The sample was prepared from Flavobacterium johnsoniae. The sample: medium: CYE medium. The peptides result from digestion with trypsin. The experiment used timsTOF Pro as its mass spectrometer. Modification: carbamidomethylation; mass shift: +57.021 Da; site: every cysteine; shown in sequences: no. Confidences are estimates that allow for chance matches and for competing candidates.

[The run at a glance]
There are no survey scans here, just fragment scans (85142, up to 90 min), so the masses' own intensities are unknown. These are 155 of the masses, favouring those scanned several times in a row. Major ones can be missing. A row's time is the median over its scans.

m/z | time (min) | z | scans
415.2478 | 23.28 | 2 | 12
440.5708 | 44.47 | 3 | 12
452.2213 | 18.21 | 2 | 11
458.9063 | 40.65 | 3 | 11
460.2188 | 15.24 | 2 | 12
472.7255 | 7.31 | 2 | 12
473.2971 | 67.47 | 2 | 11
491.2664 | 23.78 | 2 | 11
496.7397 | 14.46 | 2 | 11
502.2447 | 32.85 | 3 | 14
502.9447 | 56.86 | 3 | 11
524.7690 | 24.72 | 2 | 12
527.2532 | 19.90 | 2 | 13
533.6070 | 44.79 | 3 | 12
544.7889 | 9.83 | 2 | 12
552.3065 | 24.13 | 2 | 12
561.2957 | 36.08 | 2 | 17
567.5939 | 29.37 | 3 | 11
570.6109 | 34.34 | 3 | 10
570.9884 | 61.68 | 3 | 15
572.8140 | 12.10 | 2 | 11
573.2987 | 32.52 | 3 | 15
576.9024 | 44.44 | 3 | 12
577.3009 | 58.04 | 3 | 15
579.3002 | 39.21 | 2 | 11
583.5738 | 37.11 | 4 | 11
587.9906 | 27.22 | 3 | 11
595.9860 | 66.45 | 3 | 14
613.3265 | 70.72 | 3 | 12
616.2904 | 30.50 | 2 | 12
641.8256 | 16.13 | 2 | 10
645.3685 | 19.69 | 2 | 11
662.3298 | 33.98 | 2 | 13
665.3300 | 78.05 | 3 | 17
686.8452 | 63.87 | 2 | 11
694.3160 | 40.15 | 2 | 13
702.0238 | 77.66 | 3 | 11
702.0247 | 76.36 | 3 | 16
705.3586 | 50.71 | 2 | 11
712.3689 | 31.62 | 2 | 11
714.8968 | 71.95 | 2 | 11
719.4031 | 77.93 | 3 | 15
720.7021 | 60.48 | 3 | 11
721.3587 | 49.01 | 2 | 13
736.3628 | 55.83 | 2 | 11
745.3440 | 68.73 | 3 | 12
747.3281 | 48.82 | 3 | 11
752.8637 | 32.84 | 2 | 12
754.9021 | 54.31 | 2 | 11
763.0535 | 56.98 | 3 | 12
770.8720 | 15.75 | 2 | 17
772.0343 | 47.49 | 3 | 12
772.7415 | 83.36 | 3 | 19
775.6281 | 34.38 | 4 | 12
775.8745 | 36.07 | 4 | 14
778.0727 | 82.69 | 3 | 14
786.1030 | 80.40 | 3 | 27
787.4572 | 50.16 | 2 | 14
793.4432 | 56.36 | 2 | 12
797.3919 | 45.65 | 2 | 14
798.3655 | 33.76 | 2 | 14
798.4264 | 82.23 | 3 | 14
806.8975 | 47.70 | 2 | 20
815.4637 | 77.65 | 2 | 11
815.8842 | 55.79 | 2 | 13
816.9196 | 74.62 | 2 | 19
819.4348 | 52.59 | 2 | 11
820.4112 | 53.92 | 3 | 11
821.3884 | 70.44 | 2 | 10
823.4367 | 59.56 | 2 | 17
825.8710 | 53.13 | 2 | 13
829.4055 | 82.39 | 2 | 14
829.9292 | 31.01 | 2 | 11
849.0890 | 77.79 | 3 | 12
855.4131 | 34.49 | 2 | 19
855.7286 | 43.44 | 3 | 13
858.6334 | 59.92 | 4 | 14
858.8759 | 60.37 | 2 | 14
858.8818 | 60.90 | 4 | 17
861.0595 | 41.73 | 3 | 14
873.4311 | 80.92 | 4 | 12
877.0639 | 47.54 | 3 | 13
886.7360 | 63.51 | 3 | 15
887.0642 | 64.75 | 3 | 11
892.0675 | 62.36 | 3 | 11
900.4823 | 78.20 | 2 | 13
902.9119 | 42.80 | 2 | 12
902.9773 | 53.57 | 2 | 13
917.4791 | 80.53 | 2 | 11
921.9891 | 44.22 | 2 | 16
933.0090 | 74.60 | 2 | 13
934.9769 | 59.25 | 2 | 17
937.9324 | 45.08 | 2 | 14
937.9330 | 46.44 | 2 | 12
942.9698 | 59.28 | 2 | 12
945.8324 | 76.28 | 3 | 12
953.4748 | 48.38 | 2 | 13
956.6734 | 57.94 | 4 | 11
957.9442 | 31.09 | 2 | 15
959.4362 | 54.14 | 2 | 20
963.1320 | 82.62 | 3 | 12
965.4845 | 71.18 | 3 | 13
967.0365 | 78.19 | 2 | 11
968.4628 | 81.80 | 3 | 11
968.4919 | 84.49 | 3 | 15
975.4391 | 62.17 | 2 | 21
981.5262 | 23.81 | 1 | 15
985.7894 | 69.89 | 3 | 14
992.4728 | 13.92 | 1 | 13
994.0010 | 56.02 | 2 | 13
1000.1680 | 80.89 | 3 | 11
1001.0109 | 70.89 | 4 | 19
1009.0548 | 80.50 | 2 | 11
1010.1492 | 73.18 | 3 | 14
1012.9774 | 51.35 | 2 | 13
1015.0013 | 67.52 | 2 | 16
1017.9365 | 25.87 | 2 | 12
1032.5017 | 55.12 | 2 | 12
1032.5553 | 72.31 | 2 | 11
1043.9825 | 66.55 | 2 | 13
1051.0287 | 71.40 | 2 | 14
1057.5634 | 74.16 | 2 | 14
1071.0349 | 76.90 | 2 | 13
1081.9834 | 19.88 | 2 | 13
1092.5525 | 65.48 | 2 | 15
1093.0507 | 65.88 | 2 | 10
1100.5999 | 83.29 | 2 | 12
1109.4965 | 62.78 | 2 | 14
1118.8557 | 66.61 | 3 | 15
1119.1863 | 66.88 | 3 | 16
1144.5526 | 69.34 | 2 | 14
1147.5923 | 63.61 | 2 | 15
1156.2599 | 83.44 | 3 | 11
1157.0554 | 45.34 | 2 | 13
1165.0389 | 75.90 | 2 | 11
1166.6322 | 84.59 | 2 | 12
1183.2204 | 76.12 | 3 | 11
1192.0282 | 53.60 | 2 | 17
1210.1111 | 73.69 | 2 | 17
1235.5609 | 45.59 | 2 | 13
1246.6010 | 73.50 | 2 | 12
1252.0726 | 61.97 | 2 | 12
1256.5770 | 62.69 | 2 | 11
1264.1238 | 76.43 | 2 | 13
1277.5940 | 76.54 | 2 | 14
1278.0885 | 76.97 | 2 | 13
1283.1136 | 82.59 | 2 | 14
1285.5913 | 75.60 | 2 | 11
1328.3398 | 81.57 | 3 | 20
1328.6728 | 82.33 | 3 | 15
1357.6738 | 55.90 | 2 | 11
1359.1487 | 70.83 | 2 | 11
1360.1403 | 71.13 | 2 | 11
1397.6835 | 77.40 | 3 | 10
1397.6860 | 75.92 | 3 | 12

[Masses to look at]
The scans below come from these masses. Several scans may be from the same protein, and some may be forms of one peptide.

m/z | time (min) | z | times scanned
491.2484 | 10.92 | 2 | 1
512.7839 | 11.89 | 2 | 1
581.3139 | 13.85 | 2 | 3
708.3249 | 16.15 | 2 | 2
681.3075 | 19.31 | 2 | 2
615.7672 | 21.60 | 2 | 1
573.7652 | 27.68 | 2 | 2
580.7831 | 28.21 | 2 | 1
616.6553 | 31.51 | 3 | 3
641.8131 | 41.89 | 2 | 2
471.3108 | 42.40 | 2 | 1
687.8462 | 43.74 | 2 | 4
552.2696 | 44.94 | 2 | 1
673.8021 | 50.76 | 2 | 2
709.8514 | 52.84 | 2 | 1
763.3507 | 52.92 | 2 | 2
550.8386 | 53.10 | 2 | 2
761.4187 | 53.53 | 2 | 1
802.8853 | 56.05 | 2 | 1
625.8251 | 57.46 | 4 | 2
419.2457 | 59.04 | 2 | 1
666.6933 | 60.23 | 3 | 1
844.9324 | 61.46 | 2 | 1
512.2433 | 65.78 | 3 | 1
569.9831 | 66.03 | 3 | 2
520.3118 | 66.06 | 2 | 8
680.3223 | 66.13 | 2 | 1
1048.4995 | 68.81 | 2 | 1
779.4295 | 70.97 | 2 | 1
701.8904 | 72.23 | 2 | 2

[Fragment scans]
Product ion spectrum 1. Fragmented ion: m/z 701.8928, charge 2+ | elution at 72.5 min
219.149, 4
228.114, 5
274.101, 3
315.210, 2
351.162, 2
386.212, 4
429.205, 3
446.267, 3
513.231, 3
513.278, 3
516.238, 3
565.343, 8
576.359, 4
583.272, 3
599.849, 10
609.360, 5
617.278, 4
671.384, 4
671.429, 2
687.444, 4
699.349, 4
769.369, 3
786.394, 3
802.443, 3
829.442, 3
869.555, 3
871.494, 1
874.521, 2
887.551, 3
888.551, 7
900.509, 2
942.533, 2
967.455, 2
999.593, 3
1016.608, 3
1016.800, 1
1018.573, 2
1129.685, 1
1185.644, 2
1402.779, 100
Annotated peaks:
b3: 274.101
y4: 446.267
b5: 516.238
y10(2+): 565.343
y11-H2O(2+): 599.849
b6: 617.278
y6: 687.444
b8: 829.442
y8-H2O: 869.555
y8: 887.551
y9-NH3: 999.593
y9: 1016.608
y10: 1129.685
b11: 1185.644
parent: 1402.779
Candidate: DASLETVLKEVAK (prob. 0.99)
Protein: SusC-like TonB-dependent receptor (Fjoh_3802, A5FDB2)

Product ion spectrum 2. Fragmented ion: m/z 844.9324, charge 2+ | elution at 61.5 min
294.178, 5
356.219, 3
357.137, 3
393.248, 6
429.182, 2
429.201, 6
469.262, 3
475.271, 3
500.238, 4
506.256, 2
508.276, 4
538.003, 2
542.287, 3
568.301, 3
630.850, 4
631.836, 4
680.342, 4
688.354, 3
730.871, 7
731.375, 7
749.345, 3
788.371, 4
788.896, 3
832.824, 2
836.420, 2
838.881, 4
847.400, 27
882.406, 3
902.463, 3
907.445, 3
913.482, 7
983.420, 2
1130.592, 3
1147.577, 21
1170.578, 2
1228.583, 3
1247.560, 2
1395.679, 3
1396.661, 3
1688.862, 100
Annotated peaks:
y2: 294.178
y3: 393.248
b4: 429.201
y4: 508.276
b5: 542.287
y12(2+): 730.871
y12(2+) iso1: 731.375
parent-NH3(2+): 836.420
y7: 913.482
y9: 1147.577
b12: 1395.679
parent: 1688.862
Candidate: IDAEIAYNKYDVFK (prob. 0.99)
Protein: Cytochrome c assembly protein (Fjoh_2951, A5FFP0)

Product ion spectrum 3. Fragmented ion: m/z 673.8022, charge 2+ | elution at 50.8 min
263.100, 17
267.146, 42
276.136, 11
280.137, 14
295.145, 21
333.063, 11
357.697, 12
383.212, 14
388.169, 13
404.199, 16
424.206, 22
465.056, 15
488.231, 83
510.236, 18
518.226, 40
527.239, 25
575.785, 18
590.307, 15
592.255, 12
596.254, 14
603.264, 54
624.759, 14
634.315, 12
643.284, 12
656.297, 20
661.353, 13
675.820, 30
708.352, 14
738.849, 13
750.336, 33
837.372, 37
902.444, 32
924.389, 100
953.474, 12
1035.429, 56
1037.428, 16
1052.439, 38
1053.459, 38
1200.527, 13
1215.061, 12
Annotated peaks:
a2: 267.146
internal FQ: 276.136
b2: 295.145
y4: 488.231
b4: 510.236
y9-NH3(2+): 518.226
y5: 603.264
y6: 750.336
y7: 837.372
y8: 924.389
y9-NH3: 1035.429
y9: 1052.439
Candidate: FFQSSFDPDEK (prob. 0.99)
Protein: Cytochrome c assembly protein (Fjoh_2951, A5FFP0)

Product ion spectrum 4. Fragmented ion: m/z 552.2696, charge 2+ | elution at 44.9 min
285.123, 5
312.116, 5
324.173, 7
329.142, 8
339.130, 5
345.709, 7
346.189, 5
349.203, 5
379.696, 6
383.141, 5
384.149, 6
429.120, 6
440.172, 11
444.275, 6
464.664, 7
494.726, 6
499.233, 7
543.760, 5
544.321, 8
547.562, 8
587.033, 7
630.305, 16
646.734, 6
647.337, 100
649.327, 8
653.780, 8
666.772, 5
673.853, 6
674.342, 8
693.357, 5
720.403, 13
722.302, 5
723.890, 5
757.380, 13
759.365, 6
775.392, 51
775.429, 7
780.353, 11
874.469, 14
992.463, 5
Annotated peaks:
b3-NH3: 312.116
y5(2+): 324.173
b3: 329.142
b4-NH3: 440.172
parent-NH3(2+): 543.760
y5-NH3: 630.305
y5: 647.337
b6-H2O: 649.327
y6: 775.392
y7: 874.469
Candidate: DNVQPLMMR (prob. 0.90)
Protein: Cytochrome c assembly protein (Fjoh_2951, A5FFP0)

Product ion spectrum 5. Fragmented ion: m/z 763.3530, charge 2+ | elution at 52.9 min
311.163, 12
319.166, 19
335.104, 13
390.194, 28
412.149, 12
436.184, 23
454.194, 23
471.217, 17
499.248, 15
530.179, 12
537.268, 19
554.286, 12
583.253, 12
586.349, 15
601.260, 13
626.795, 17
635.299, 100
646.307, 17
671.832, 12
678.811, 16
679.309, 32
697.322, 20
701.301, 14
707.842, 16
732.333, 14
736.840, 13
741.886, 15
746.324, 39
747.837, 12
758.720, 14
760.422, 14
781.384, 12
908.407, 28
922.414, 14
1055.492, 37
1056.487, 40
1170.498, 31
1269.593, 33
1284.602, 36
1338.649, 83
Annotated peaks:
y3: 319.166
y4: 390.194
b4-NH3: 454.194
b4: 471.217
y5: 537.268
b5-NH3: 601.260
y12-H2O(2+): 697.322
b6: 732.333
y8: 908.407
y9: 1055.492
y9 iso1: 1056.487
y10: 1170.498
Candidate: NQLDFNQEFADGK (prob. 0.99)
Protein: SusC-like TonB-dependent receptor (Fjoh_3802, A5FDB2)

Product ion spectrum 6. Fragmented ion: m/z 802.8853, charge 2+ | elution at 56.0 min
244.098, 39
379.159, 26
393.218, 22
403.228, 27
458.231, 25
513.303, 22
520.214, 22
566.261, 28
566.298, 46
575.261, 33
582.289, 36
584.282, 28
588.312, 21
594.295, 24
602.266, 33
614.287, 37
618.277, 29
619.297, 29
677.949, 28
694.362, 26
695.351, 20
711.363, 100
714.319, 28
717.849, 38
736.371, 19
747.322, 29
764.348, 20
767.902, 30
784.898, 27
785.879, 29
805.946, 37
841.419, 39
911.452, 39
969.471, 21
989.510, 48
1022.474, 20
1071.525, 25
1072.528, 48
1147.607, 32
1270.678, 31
Annotated peaks:
internal YNT: 379.159
y3: 403.228
y4: 566.298
y9-NH3(2+): 584.282
b6-H2O: 618.277
y5: 694.362
y11(2+): 717.849
b7-NH3: 747.322
b7: 764.348
y6: 841.419
y7: 969.471
b9-NH3: 1022.474
Candidate: GLSYNTQFQYEVR (prob. 0.99)
Protein: SusC-like TonB-dependent receptor (Fjoh_3802, A5FDB2)

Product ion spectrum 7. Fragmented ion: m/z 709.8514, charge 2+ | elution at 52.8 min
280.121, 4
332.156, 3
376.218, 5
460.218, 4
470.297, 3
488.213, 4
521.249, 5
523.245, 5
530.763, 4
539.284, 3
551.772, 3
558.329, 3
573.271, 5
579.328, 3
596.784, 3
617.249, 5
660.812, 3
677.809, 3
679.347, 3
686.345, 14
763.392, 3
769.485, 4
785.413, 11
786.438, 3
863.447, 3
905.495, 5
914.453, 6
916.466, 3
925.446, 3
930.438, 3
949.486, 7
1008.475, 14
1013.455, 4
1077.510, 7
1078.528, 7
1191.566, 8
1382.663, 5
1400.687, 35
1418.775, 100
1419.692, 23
Annotated peaks:
y3: 376.218
b4-NH3: 488.213
y8-NH3(2+): 530.763
y4: 539.284
b5-NH3: 617.249
y5: 686.345
y6: 785.413
y7: 914.453
y8: 1077.510
y9: 1191.566
Candidate: QVNYEVFYTQK (prob. 0.99)
Protein: SusC-like TonB-dependent receptor (Fjoh_3802, A5FDB2)

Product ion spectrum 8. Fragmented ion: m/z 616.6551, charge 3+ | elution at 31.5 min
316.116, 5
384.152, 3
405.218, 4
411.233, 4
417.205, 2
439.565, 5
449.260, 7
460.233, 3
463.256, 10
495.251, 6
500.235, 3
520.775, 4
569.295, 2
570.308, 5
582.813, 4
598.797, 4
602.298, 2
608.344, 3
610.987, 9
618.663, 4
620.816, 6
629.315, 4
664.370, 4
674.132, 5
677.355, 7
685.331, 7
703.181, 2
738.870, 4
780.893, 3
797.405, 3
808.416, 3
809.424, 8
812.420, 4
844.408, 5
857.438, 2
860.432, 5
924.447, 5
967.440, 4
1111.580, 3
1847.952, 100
Annotated peaks:
b8(2+): 463.256
y4: 495.251
b9(2+): 520.775
b5: 569.295
y10(2+): 582.813
y5: 608.344
parent-NH3(3+): 610.987
b11(2+): 620.816
b12(2+): 677.355
y7: 808.416
b7: 812.420
b10: 1111.580
parent: 1847.952
Candidate: VRPSEDKIDAEIAYNK (prob. 0.99)
Protein: Cytochrome c assembly protein (Fjoh_2951, A5FFP0)

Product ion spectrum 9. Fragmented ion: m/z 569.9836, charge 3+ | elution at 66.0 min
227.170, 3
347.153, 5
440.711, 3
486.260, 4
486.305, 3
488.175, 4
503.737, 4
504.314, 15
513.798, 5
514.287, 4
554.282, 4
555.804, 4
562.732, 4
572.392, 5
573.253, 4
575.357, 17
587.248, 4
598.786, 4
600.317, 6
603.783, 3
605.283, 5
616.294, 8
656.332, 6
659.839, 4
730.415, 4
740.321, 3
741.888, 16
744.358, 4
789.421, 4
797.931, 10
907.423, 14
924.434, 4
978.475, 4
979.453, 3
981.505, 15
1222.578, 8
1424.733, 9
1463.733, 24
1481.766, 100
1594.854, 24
Annotated peaks:
y4-H2O: 486.305
y4: 504.314
y5: 575.357
y11(2+): 656.332
y14-NH3(2+): 789.421
y14(2+): 797.931
y8: 981.505
y12: 1424.733
y13-H2O: 1463.733
y13: 1481.766
y14: 1594.854
Candidate: IIGIDSKDQYAPFIK (prob. 0.99)
Protein: Cytochrome c assembly protein (Fjoh_2951, A5FFP0)

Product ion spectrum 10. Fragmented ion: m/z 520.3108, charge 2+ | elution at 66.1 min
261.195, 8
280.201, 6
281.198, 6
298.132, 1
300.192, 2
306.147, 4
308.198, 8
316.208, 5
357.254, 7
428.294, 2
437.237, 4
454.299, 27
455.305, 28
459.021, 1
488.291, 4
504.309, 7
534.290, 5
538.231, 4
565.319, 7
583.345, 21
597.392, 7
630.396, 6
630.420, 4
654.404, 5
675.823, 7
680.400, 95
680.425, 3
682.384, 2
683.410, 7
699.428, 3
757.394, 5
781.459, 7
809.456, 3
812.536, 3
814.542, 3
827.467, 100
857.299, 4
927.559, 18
Annotated peaks:
internal PPI: 308.198
y3: 357.254
internal EPPI: 437.237
y4: 454.299
internal PEPPI: 534.290
y5: 583.345
y6: 680.400
y7-H2O: 809.456
y7: 827.467
Candidate: IVFPEPPIK (prob. 0.99)
Protein: Cytochrome c assembly protein (Fjoh_2951, A5FFP0)

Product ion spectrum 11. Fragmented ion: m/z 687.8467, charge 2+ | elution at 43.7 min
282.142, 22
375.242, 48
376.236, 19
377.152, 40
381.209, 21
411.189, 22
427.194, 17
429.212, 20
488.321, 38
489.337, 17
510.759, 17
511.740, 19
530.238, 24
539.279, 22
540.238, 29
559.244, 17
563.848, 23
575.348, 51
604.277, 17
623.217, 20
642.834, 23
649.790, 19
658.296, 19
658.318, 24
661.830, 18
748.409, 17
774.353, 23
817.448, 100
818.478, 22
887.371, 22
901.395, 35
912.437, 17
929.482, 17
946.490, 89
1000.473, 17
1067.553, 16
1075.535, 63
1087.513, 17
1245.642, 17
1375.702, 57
Annotated peaks:
b3-H2O: 282.142
b4-H2O: 411.189
y4: 488.321
b5-H2O: 540.238
y5: 575.348
y7: 817.448
b8: 887.371
y8: 946.490
y9: 1075.535
y11: 1245.642
Candidate: EGLEEQNSLSLR (prob. 0.99)
Protein: SusC-like TonB-dependent receptor (Fjoh_3802, A5FDB2)

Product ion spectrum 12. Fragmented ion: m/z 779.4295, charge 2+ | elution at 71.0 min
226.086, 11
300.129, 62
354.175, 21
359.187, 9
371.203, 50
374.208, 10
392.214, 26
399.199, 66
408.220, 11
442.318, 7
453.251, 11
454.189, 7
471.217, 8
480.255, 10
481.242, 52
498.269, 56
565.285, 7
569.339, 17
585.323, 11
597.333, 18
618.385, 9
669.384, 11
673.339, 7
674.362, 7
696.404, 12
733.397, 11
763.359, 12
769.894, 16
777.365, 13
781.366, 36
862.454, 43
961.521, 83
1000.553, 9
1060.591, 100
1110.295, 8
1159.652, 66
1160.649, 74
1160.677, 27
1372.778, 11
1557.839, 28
Annotated peaks:
b3: 300.129
a4: 371.203
y4-H2O: 374.208
y4: 392.214
b4: 399.199
b5-H2O: 480.255
b5-NH3: 481.242
b5: 498.269
a6: 569.339
b6: 597.333
y6: 618.385
b7: 696.404
y7: 733.397
y8: 862.454
y9: 961.521
y10: 1060.591
y11: 1159.652
y11 iso1: 1160.649
y13: 1372.778
Candidate: GQNVVVVEDLISTGK (prob. 0.99)
Protein: Orotate phosphoribosyltransferase (pyrE, A5FGN8)

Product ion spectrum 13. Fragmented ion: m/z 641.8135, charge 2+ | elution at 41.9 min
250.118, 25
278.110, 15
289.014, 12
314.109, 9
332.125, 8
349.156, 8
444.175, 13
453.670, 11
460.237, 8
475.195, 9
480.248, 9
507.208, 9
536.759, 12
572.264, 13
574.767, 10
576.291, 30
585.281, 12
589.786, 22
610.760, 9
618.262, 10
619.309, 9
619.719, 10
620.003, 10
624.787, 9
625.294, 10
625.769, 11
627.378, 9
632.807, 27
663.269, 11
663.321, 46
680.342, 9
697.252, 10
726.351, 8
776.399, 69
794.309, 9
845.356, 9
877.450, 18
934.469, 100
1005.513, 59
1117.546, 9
Annotated peaks:
a2: 250.118
b2: 278.110
b3-NH3: 332.125
b3: 349.156
y4: 576.291
parent-H2O(2+): 632.807
y5: 663.321
y6: 776.399
y7: 877.450
y8: 934.469
y9: 1005.513
Candidate: NYAGTISSQWR (prob. 0.99)
Protein: SusC-like TonB-dependent receptor (Fjoh_3802, A5FDB2)

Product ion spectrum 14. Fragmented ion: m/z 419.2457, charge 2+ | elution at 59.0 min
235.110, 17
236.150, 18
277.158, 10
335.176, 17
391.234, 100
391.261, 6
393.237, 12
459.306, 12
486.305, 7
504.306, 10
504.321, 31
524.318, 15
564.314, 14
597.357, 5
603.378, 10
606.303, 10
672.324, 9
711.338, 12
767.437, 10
Annotated peaks:
b2: 235.110
y2-NH3: 277.158
y3: 391.234
y4-H2O: 486.305
y4: 504.321
y5: 603.378
Candidate: AYVLPFK (prob. 0.98)
Protein: Cytochrome c assembly protein (Fjoh_2951, A5FFP0)

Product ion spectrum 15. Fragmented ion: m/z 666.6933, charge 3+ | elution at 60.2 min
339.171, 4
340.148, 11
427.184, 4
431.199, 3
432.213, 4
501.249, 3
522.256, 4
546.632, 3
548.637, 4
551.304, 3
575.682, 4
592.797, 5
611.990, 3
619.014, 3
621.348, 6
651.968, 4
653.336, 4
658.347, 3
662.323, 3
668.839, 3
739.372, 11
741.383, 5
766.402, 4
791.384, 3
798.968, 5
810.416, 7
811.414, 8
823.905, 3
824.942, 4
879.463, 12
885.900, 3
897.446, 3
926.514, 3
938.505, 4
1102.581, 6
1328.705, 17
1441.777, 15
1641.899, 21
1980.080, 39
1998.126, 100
Annotated peaks:
b3-H2O: 339.171
b3-NH3: 340.148
b4-NH3: 427.184
b11-H2O(2+): 621.348
y7: 739.372
b7-H2O: 766.402
y8: 810.416
y17-H2O(2+): 926.514
y9: 938.505
y12: 1328.705
y13: 1441.777
y15: 1641.899
Candidate: QLDSLLNIYKAPESHAAK (prob. 0.90)
Protein: Cytochrome c assembly protein (Fjoh_2951, A5FFP0)

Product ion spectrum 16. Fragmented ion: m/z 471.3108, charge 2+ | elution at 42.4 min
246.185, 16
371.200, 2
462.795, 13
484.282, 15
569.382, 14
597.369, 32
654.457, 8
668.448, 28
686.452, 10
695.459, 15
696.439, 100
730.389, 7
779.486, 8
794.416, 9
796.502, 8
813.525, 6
Annotated peaks:
y2: 246.185
b3: 371.200
parent-NH3(2+): 462.795
b4: 484.282
b5: 597.369
y6: 686.452
b6: 696.439
Candidate: RVDLIVVK (prob. 0.99)
Protein: OmpA family protein (SAMN05444388_108150, A0A1M5RHM6)

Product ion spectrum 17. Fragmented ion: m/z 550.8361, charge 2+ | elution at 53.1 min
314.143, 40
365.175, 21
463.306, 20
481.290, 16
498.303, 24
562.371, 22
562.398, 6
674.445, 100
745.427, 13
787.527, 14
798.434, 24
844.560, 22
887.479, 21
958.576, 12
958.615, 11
Annotated peaks:
b4: 314.143
y6: 674.445
y7: 787.527
y8: 844.560
y9: 958.576
Candidate: AANGIIVLTTK (prob. 0.90)
Protein: SusC-like TonB-dependent receptor (Fjoh_3802, A5FDB2)

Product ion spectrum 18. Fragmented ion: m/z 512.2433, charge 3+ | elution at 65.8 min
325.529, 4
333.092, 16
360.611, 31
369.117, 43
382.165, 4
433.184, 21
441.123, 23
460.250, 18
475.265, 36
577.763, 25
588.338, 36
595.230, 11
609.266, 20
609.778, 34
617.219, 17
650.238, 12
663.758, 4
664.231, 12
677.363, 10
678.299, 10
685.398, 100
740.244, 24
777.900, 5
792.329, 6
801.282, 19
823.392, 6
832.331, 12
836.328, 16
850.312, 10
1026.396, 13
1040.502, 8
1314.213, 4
Annotated peaks: none made
Candidate: none found

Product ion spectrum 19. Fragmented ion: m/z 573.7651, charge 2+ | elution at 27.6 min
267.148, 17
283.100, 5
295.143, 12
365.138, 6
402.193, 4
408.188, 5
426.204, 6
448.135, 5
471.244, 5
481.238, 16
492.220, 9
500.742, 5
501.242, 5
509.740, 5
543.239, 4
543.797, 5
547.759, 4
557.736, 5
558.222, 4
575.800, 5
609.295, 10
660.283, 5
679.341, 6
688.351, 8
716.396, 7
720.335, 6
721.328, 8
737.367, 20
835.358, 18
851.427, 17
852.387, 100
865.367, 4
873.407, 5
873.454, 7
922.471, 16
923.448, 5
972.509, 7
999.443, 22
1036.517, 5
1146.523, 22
Annotated peaks:
a2: 267.148
b2: 295.143
y4: 481.238
y5: 609.295
y6-NH3: 720.335
y7-NH3: 835.358
y7: 852.387
y8: 999.443
parent: 1146.523
Candidate: FFDQQGNYK (prob. 0.99)
Protein: Cytochrome c assembly protein (Fjoh_2951, A5FFP0)

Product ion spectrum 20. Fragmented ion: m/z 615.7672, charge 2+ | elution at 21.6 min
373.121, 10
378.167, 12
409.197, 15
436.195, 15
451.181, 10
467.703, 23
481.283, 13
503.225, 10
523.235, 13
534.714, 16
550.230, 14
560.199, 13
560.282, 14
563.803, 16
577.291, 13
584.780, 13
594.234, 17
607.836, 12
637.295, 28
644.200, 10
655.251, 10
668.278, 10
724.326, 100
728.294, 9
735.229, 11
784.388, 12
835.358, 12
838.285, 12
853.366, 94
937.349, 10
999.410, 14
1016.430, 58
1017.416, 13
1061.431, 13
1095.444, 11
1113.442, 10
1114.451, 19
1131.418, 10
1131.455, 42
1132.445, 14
Annotated peaks:
b3: 378.167
b5: 594.234
y5: 637.295
y6: 724.326
y7-H2O: 835.358
y7: 853.366
b8: 937.349
y8-NH3: 999.410
y8: 1016.430
y9-H2O: 1113.442
y9: 1131.455
Candidate: VDYESNNDFK (prob. 0.99)
Protein: Cytochrome c assembly protein (Fjoh_2951, A5FFP0)

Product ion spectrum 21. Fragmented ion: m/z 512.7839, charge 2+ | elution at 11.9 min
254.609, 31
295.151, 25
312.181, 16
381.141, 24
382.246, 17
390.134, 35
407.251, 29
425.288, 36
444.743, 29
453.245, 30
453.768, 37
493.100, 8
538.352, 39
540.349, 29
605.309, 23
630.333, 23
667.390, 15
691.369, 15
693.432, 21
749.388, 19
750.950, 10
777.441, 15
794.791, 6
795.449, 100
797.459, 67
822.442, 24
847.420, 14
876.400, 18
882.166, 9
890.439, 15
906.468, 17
Annotated peaks:
y2-NH3: 295.151
y2: 312.181
y3-H2O: 407.251
y7-H2O(2+): 453.245
y4: 538.352
y5: 667.390
y6-H2O: 777.441
y6: 795.449
y7-NH3: 906.468
Candidate: TQQEILHR (prob. 0.99)
Protein: SusC-like TonB-dependent receptor (Fjoh_3802, A5FDB2)

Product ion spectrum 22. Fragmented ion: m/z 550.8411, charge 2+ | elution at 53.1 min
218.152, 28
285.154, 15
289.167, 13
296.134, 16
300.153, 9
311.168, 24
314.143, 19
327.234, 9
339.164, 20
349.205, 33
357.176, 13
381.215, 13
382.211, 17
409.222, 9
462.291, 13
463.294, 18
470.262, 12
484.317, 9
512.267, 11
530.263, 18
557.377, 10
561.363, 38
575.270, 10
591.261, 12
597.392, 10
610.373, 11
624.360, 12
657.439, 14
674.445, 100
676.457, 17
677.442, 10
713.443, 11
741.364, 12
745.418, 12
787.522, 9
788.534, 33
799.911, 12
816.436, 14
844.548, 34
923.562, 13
Same precursor as scan 17 and at about the same time. Shared peaks include scan 17's b4, y6, y7 and y8.
Annotated peaks:
internal NGI: 285.154
b4-H2O: 296.134
b4: 314.143
y3: 349.205
b5-H2O: 409.222
y4: 462.291
y5: 561.363
y6: 674.445
y7: 787.522
y8: 844.548
Candidate: AANGIIVLTTK (prob. 0.99)
Protein: SusC-like TonB-dependent receptor (Fjoh_3802, A5FDB2)

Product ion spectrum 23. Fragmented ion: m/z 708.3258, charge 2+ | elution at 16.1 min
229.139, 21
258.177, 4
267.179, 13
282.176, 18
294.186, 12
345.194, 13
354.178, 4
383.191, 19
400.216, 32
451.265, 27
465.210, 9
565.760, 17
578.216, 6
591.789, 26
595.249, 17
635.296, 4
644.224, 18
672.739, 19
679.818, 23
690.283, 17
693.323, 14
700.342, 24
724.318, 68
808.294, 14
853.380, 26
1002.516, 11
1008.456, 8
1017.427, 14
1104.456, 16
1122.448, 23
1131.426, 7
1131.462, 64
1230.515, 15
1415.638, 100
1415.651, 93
Compared with scan 20, the neutral mass is about 185.12 Da heavier. Shared peaks include scan 20's y6, y7 and y9. Shifted by that mass: scan 20's b8 to 1122.448 (b10 here).
Annotated peaks:
b3-H2O: 267.179
y2: 294.186
b4-NH3: 383.191
b4: 400.216
y11(2+): 679.818
y6: 724.318
y7: 853.380
b10-H2O: 1104.456
b10: 1122.448
y9: 1131.462
y10: 1230.515
parent: 1415.638
Candidate: GKVDYESNNDFK (prob. 0.99)
Protein: Cytochrome c assembly protein (Fjoh_2951, A5FFP0)

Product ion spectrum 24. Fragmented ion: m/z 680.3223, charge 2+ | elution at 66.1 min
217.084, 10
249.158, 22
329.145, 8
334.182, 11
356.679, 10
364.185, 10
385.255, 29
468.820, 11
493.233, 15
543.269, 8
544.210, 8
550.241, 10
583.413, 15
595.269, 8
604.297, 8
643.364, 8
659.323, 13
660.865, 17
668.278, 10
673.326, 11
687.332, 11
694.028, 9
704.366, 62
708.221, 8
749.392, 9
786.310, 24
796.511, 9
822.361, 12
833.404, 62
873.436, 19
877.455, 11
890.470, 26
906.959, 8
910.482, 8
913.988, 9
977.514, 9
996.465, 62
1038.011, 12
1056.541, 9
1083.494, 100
Annotated peaks:
a2: 249.158
b3: 364.185
y3: 385.255
y6-NH3: 687.332
y6: 704.366
y7: 833.404
y8: 996.465
y9: 1083.494
Candidate: YISYEGMMPIR (prob. 0.99)
Protein: Cytochrome c assembly protein (Fjoh_2951, A5FFP0)

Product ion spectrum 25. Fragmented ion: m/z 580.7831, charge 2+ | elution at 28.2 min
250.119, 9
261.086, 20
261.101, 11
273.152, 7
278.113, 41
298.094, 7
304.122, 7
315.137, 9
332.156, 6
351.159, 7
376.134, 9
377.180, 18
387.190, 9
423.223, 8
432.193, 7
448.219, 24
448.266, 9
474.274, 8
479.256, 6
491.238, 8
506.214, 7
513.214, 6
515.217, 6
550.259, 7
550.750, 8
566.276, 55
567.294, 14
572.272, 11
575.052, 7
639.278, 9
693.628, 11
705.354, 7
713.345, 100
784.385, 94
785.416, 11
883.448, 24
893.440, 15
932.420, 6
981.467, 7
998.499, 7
Annotated peaks:
a2: 250.119
b2-NH3: 261.086
b2: 278.113
b3: 377.180
b4: 448.219
y6: 566.276
parent-NH3(2+): 572.272
y7: 713.345
y8: 784.385
y9: 883.448
Candidate: YNVAFSGSTSK (prob. 0.90)
Protein: SusC-like TonB-dependent receptor (Fjoh_3802, A5FDB2)

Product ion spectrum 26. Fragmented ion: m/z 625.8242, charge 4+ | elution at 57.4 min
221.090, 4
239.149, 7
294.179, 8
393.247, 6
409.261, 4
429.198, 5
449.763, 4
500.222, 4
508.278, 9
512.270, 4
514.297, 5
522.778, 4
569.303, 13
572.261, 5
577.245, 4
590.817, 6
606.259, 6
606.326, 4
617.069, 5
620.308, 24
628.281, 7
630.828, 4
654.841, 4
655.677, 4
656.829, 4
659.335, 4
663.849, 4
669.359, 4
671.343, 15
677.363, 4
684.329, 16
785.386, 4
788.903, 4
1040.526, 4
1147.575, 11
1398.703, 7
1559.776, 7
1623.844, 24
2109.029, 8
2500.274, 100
Against scan 8, this peptide measures about 652.32 Da heavier. Shared peaks include scan 8's b5 and b12(2+). Moved by the same mass: that scan's y4 to 1147.575 (y9 here).
Annotated peaks:
b2-NH3: 239.149
y2: 294.179
y3: 393.247
internal IDAE: 429.198
y4: 508.278
b5: 569.303
y15(3+): 606.326
y10(2+): 630.828
y5: 671.343
b12(2+): 677.363
b6: 684.329
b20(3+): 785.386
b9: 1040.526
y9: 1147.575
parent: 2500.274
Candidate: VRPSEDKIDAEIAYNKYDVFK (prob. 0.99)
Protein: Cytochrome c assembly protein (Fjoh_2951, A5FFP0)

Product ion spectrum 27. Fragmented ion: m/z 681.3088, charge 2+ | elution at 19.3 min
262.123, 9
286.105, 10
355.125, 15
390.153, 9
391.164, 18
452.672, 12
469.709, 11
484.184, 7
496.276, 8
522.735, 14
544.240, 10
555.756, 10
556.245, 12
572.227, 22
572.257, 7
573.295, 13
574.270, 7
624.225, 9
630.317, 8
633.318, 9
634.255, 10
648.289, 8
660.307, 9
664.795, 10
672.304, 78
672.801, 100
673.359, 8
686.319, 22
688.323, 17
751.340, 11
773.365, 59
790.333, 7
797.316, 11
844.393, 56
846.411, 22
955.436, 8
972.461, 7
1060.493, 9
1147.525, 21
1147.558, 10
Annotated peaks:
b3-NH3: 286.105
b6-NH3: 572.227
parent-H2O(2+): 672.304
parent-NH3(2+): 672.801
y5: 686.319
y6: 773.365
b8: 790.333
y7: 844.393
y8-NH3: 955.436
y8: 972.461
Candidate: QSSSQASNYSFR (prob. 0.90)
Protein: SusC-like TonB-dependent receptor (Fjoh_3802, A5FDB2)

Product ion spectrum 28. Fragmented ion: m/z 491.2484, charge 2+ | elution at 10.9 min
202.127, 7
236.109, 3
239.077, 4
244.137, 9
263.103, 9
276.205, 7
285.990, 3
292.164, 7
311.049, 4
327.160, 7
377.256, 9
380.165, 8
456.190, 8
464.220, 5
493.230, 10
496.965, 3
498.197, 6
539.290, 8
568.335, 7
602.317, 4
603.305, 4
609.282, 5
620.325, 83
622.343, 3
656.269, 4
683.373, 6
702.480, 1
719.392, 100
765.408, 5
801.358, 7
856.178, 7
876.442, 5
Annotated peaks:
b2: 263.103
y5-H2O: 602.317
y5-NH3: 603.305
y5: 620.325
y6: 719.392
Candidate: DFVETDKK (prob. 0.90)
Protein: Cytochrome c assembly protein (Fjoh_2951, A5FFP0)

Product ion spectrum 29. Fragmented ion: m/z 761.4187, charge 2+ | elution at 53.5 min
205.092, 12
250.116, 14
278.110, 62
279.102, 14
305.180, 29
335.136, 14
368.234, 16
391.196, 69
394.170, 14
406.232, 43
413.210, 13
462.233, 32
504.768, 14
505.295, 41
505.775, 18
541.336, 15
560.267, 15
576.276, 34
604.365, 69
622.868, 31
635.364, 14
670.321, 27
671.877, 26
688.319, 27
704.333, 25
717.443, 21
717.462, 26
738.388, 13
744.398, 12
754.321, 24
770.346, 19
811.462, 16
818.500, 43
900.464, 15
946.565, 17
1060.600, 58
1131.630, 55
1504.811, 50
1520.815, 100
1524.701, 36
Annotated peaks:
a2: 250.116
b2: 278.110
y3: 305.180
b3: 391.196
y4: 406.232
internal NLAN: 413.210
b4: 462.233
y5: 505.295
b5: 576.276
y6: 604.365
y12(2+): 622.868
b6: 704.333
y7: 717.443
y8: 818.500
b8-H2O: 900.464
y9: 946.565
y10: 1060.600
y11: 1131.630
Candidate: YNLANQTIVVTASK (prob. 0.99)
Protein: SusC-like TonB-dependent receptor (Fjoh_3802, A5FDB2)

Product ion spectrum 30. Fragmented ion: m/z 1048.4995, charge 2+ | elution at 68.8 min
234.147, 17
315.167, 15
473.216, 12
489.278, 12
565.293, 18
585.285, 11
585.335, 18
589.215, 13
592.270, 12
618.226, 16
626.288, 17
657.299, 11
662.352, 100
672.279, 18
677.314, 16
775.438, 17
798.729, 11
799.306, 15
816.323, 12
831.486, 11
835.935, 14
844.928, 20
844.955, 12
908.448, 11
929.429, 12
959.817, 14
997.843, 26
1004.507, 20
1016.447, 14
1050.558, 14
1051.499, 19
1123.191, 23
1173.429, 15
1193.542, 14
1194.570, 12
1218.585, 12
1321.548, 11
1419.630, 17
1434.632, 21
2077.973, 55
Annotated peaks:
y2: 234.147
y5: 565.293
y6: 662.352
y7: 775.438
b7-NH3: 799.306
b7: 816.323
b11: 1321.548
b12: 1434.632
Candidate: IENTDENYNDIIPPFSSK (prob. 0.90)
Protein: PIN domain-containing protein (Fjoh_3658, A5FDQ3)

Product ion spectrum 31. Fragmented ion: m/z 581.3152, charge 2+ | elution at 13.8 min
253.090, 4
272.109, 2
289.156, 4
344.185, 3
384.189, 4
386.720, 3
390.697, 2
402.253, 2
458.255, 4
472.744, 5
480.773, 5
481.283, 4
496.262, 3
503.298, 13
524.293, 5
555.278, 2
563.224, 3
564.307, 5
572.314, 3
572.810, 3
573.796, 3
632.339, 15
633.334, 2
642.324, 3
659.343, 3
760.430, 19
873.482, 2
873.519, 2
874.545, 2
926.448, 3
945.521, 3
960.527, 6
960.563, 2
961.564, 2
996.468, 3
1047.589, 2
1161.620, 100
Annotated peaks:
y2: 289.156
internal ETL: 344.185
b4-H2O: 384.189
y3: 402.253
y8(2+): 480.773
y4: 503.298
y9(2+): 524.293
parent-H2O(2+): 572.314
parent-NH3(2+): 572.810
y5: 632.339
b6-NH3: 642.324
b6: 659.343
y6: 760.430
b8: 873.482
y7: 873.519
y8: 960.563
y8 iso1: 961.564
y9: 1047.589
Candidate: NSSLKETLNR (prob. 0.99)
Protein: SusC-like TonB-dependent receptor (Fjoh_3802, A5FDB2)

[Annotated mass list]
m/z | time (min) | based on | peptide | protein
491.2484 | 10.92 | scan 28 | DFVETDKK | Cytochrome c assembly protein (A5FFP0)
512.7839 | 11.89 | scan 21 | TQQEILHR | SusC-like TonB-dependent receptor (A5FDB2)
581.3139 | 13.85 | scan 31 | NSSLKETLNR | SusC-like TonB-dependent receptor (A5FDB2)
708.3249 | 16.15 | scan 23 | GKVDYESNNDFK | Cytochrome c assembly protein (A5FFP0)
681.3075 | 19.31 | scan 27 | QSSSQASNYSFR | SusC-like TonB-dependent receptor (A5FDB2)
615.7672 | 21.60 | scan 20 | VDYESNNDFK | Cytochrome c assembly protein (A5FFP0)
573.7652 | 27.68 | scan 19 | FFDQQGNYK | Cytochrome c assembly protein (A5FFP0)
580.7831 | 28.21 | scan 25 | YNVAFSGSTSK | SusC-like TonB-dependent receptor (A5FDB2)
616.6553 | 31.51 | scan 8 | VRPSEDKIDAEIAYNK | Cytochrome c assembly protein (A5FFP0)
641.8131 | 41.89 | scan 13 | NYAGTISSQWR | SusC-like TonB-dependent receptor (A5FDB2)
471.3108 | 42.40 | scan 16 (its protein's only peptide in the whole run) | RVDLIVVK | OmpA family protein (A0A1M5RHM6) (rests on one peptide)
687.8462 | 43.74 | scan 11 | EGLEEQNSLSLR | SusC-like TonB-dependent receptor (A5FDB2)
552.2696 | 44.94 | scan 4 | DNVQPLMMR | Cytochrome c assembly protein (A5FFP0)
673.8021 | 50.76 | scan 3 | FFQSSFDPDEK | Cytochrome c assembly protein (A5FFP0)
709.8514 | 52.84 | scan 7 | QVNYEVFYTQK | SusC-like TonB-dependent receptor (A5FDB2)
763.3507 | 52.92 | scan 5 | NQLDFNQEFADGK | SusC-like TonB-dependent receptor (A5FDB2)
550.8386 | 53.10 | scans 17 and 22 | AANGIIVLTTK | SusC-like TonB-dependent receptor (A5FDB2)
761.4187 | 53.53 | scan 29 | YNLANQTIVVTASK | SusC-like TonB-dependent receptor (A5FDB2)
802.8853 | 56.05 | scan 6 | GLSYNTQFQYEVR | SusC-like TonB-dependent receptor (A5FDB2)
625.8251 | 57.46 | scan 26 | VRPSEDKIDAEIAYNKYDVFK | Cytochrome c assembly protein (A5FFP0)
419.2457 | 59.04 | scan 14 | AYVLPFK | Cytochrome c assembly protein (A5FFP0)
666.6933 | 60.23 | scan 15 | QLDSLLNIYKAPESHAAK | Cytochrome c assembly protein (A5FFP0)
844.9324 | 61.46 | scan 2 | IDAEIAYNKYDVFK | Cytochrome c assembly protein (A5FFP0)
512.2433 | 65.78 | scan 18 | no label | -
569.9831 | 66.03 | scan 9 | IIGIDSKDQYAPFIK | Cytochrome c assembly protein (A5FFP0)
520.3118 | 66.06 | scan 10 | IVFPEPPIK | Cytochrome c assembly protein (A5FFP0)
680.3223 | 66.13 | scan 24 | YISYEGMMPIR | Cytochrome c assembly protein (A5FFP0)
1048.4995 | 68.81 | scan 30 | IENTDENYNDIIPPFSSK | PIN domain-containing protein (A5FDQ3)
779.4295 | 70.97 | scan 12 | GQNVVVVEDLISTGK | pyrE
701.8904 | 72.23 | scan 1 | DASLETVLKEVAK | SusC-like TonB-dependent receptor (A5FDB2)

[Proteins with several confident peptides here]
- Scans 1, 5, 6, 7, 11, 13, 17, 21, 22, 25, 27, 29 and 31: 12 peptides of SusC-like TonB-dependent receptor (Fjoh_3802, A5FDB2). These scans cover residues 50-73, 87-96, 105-118, 325-335, 453-463, 585-596, 608-620, 666-690, 754-761 and 1118-1128 of its 1211 residues.
- Scans 2, 3, 4, 8, 9, 10, 14, 15, 19, 20, 23, 24, 26 and 28: 14 peptides of Cytochrome c assembly protein (Fjoh_2951, A5FFP0). These scans cover residues 98-108, 261-269, 279-299, 350-356, 407-417, 527-544, 614-637, 657-664 and 750-770 of its 1074 residues.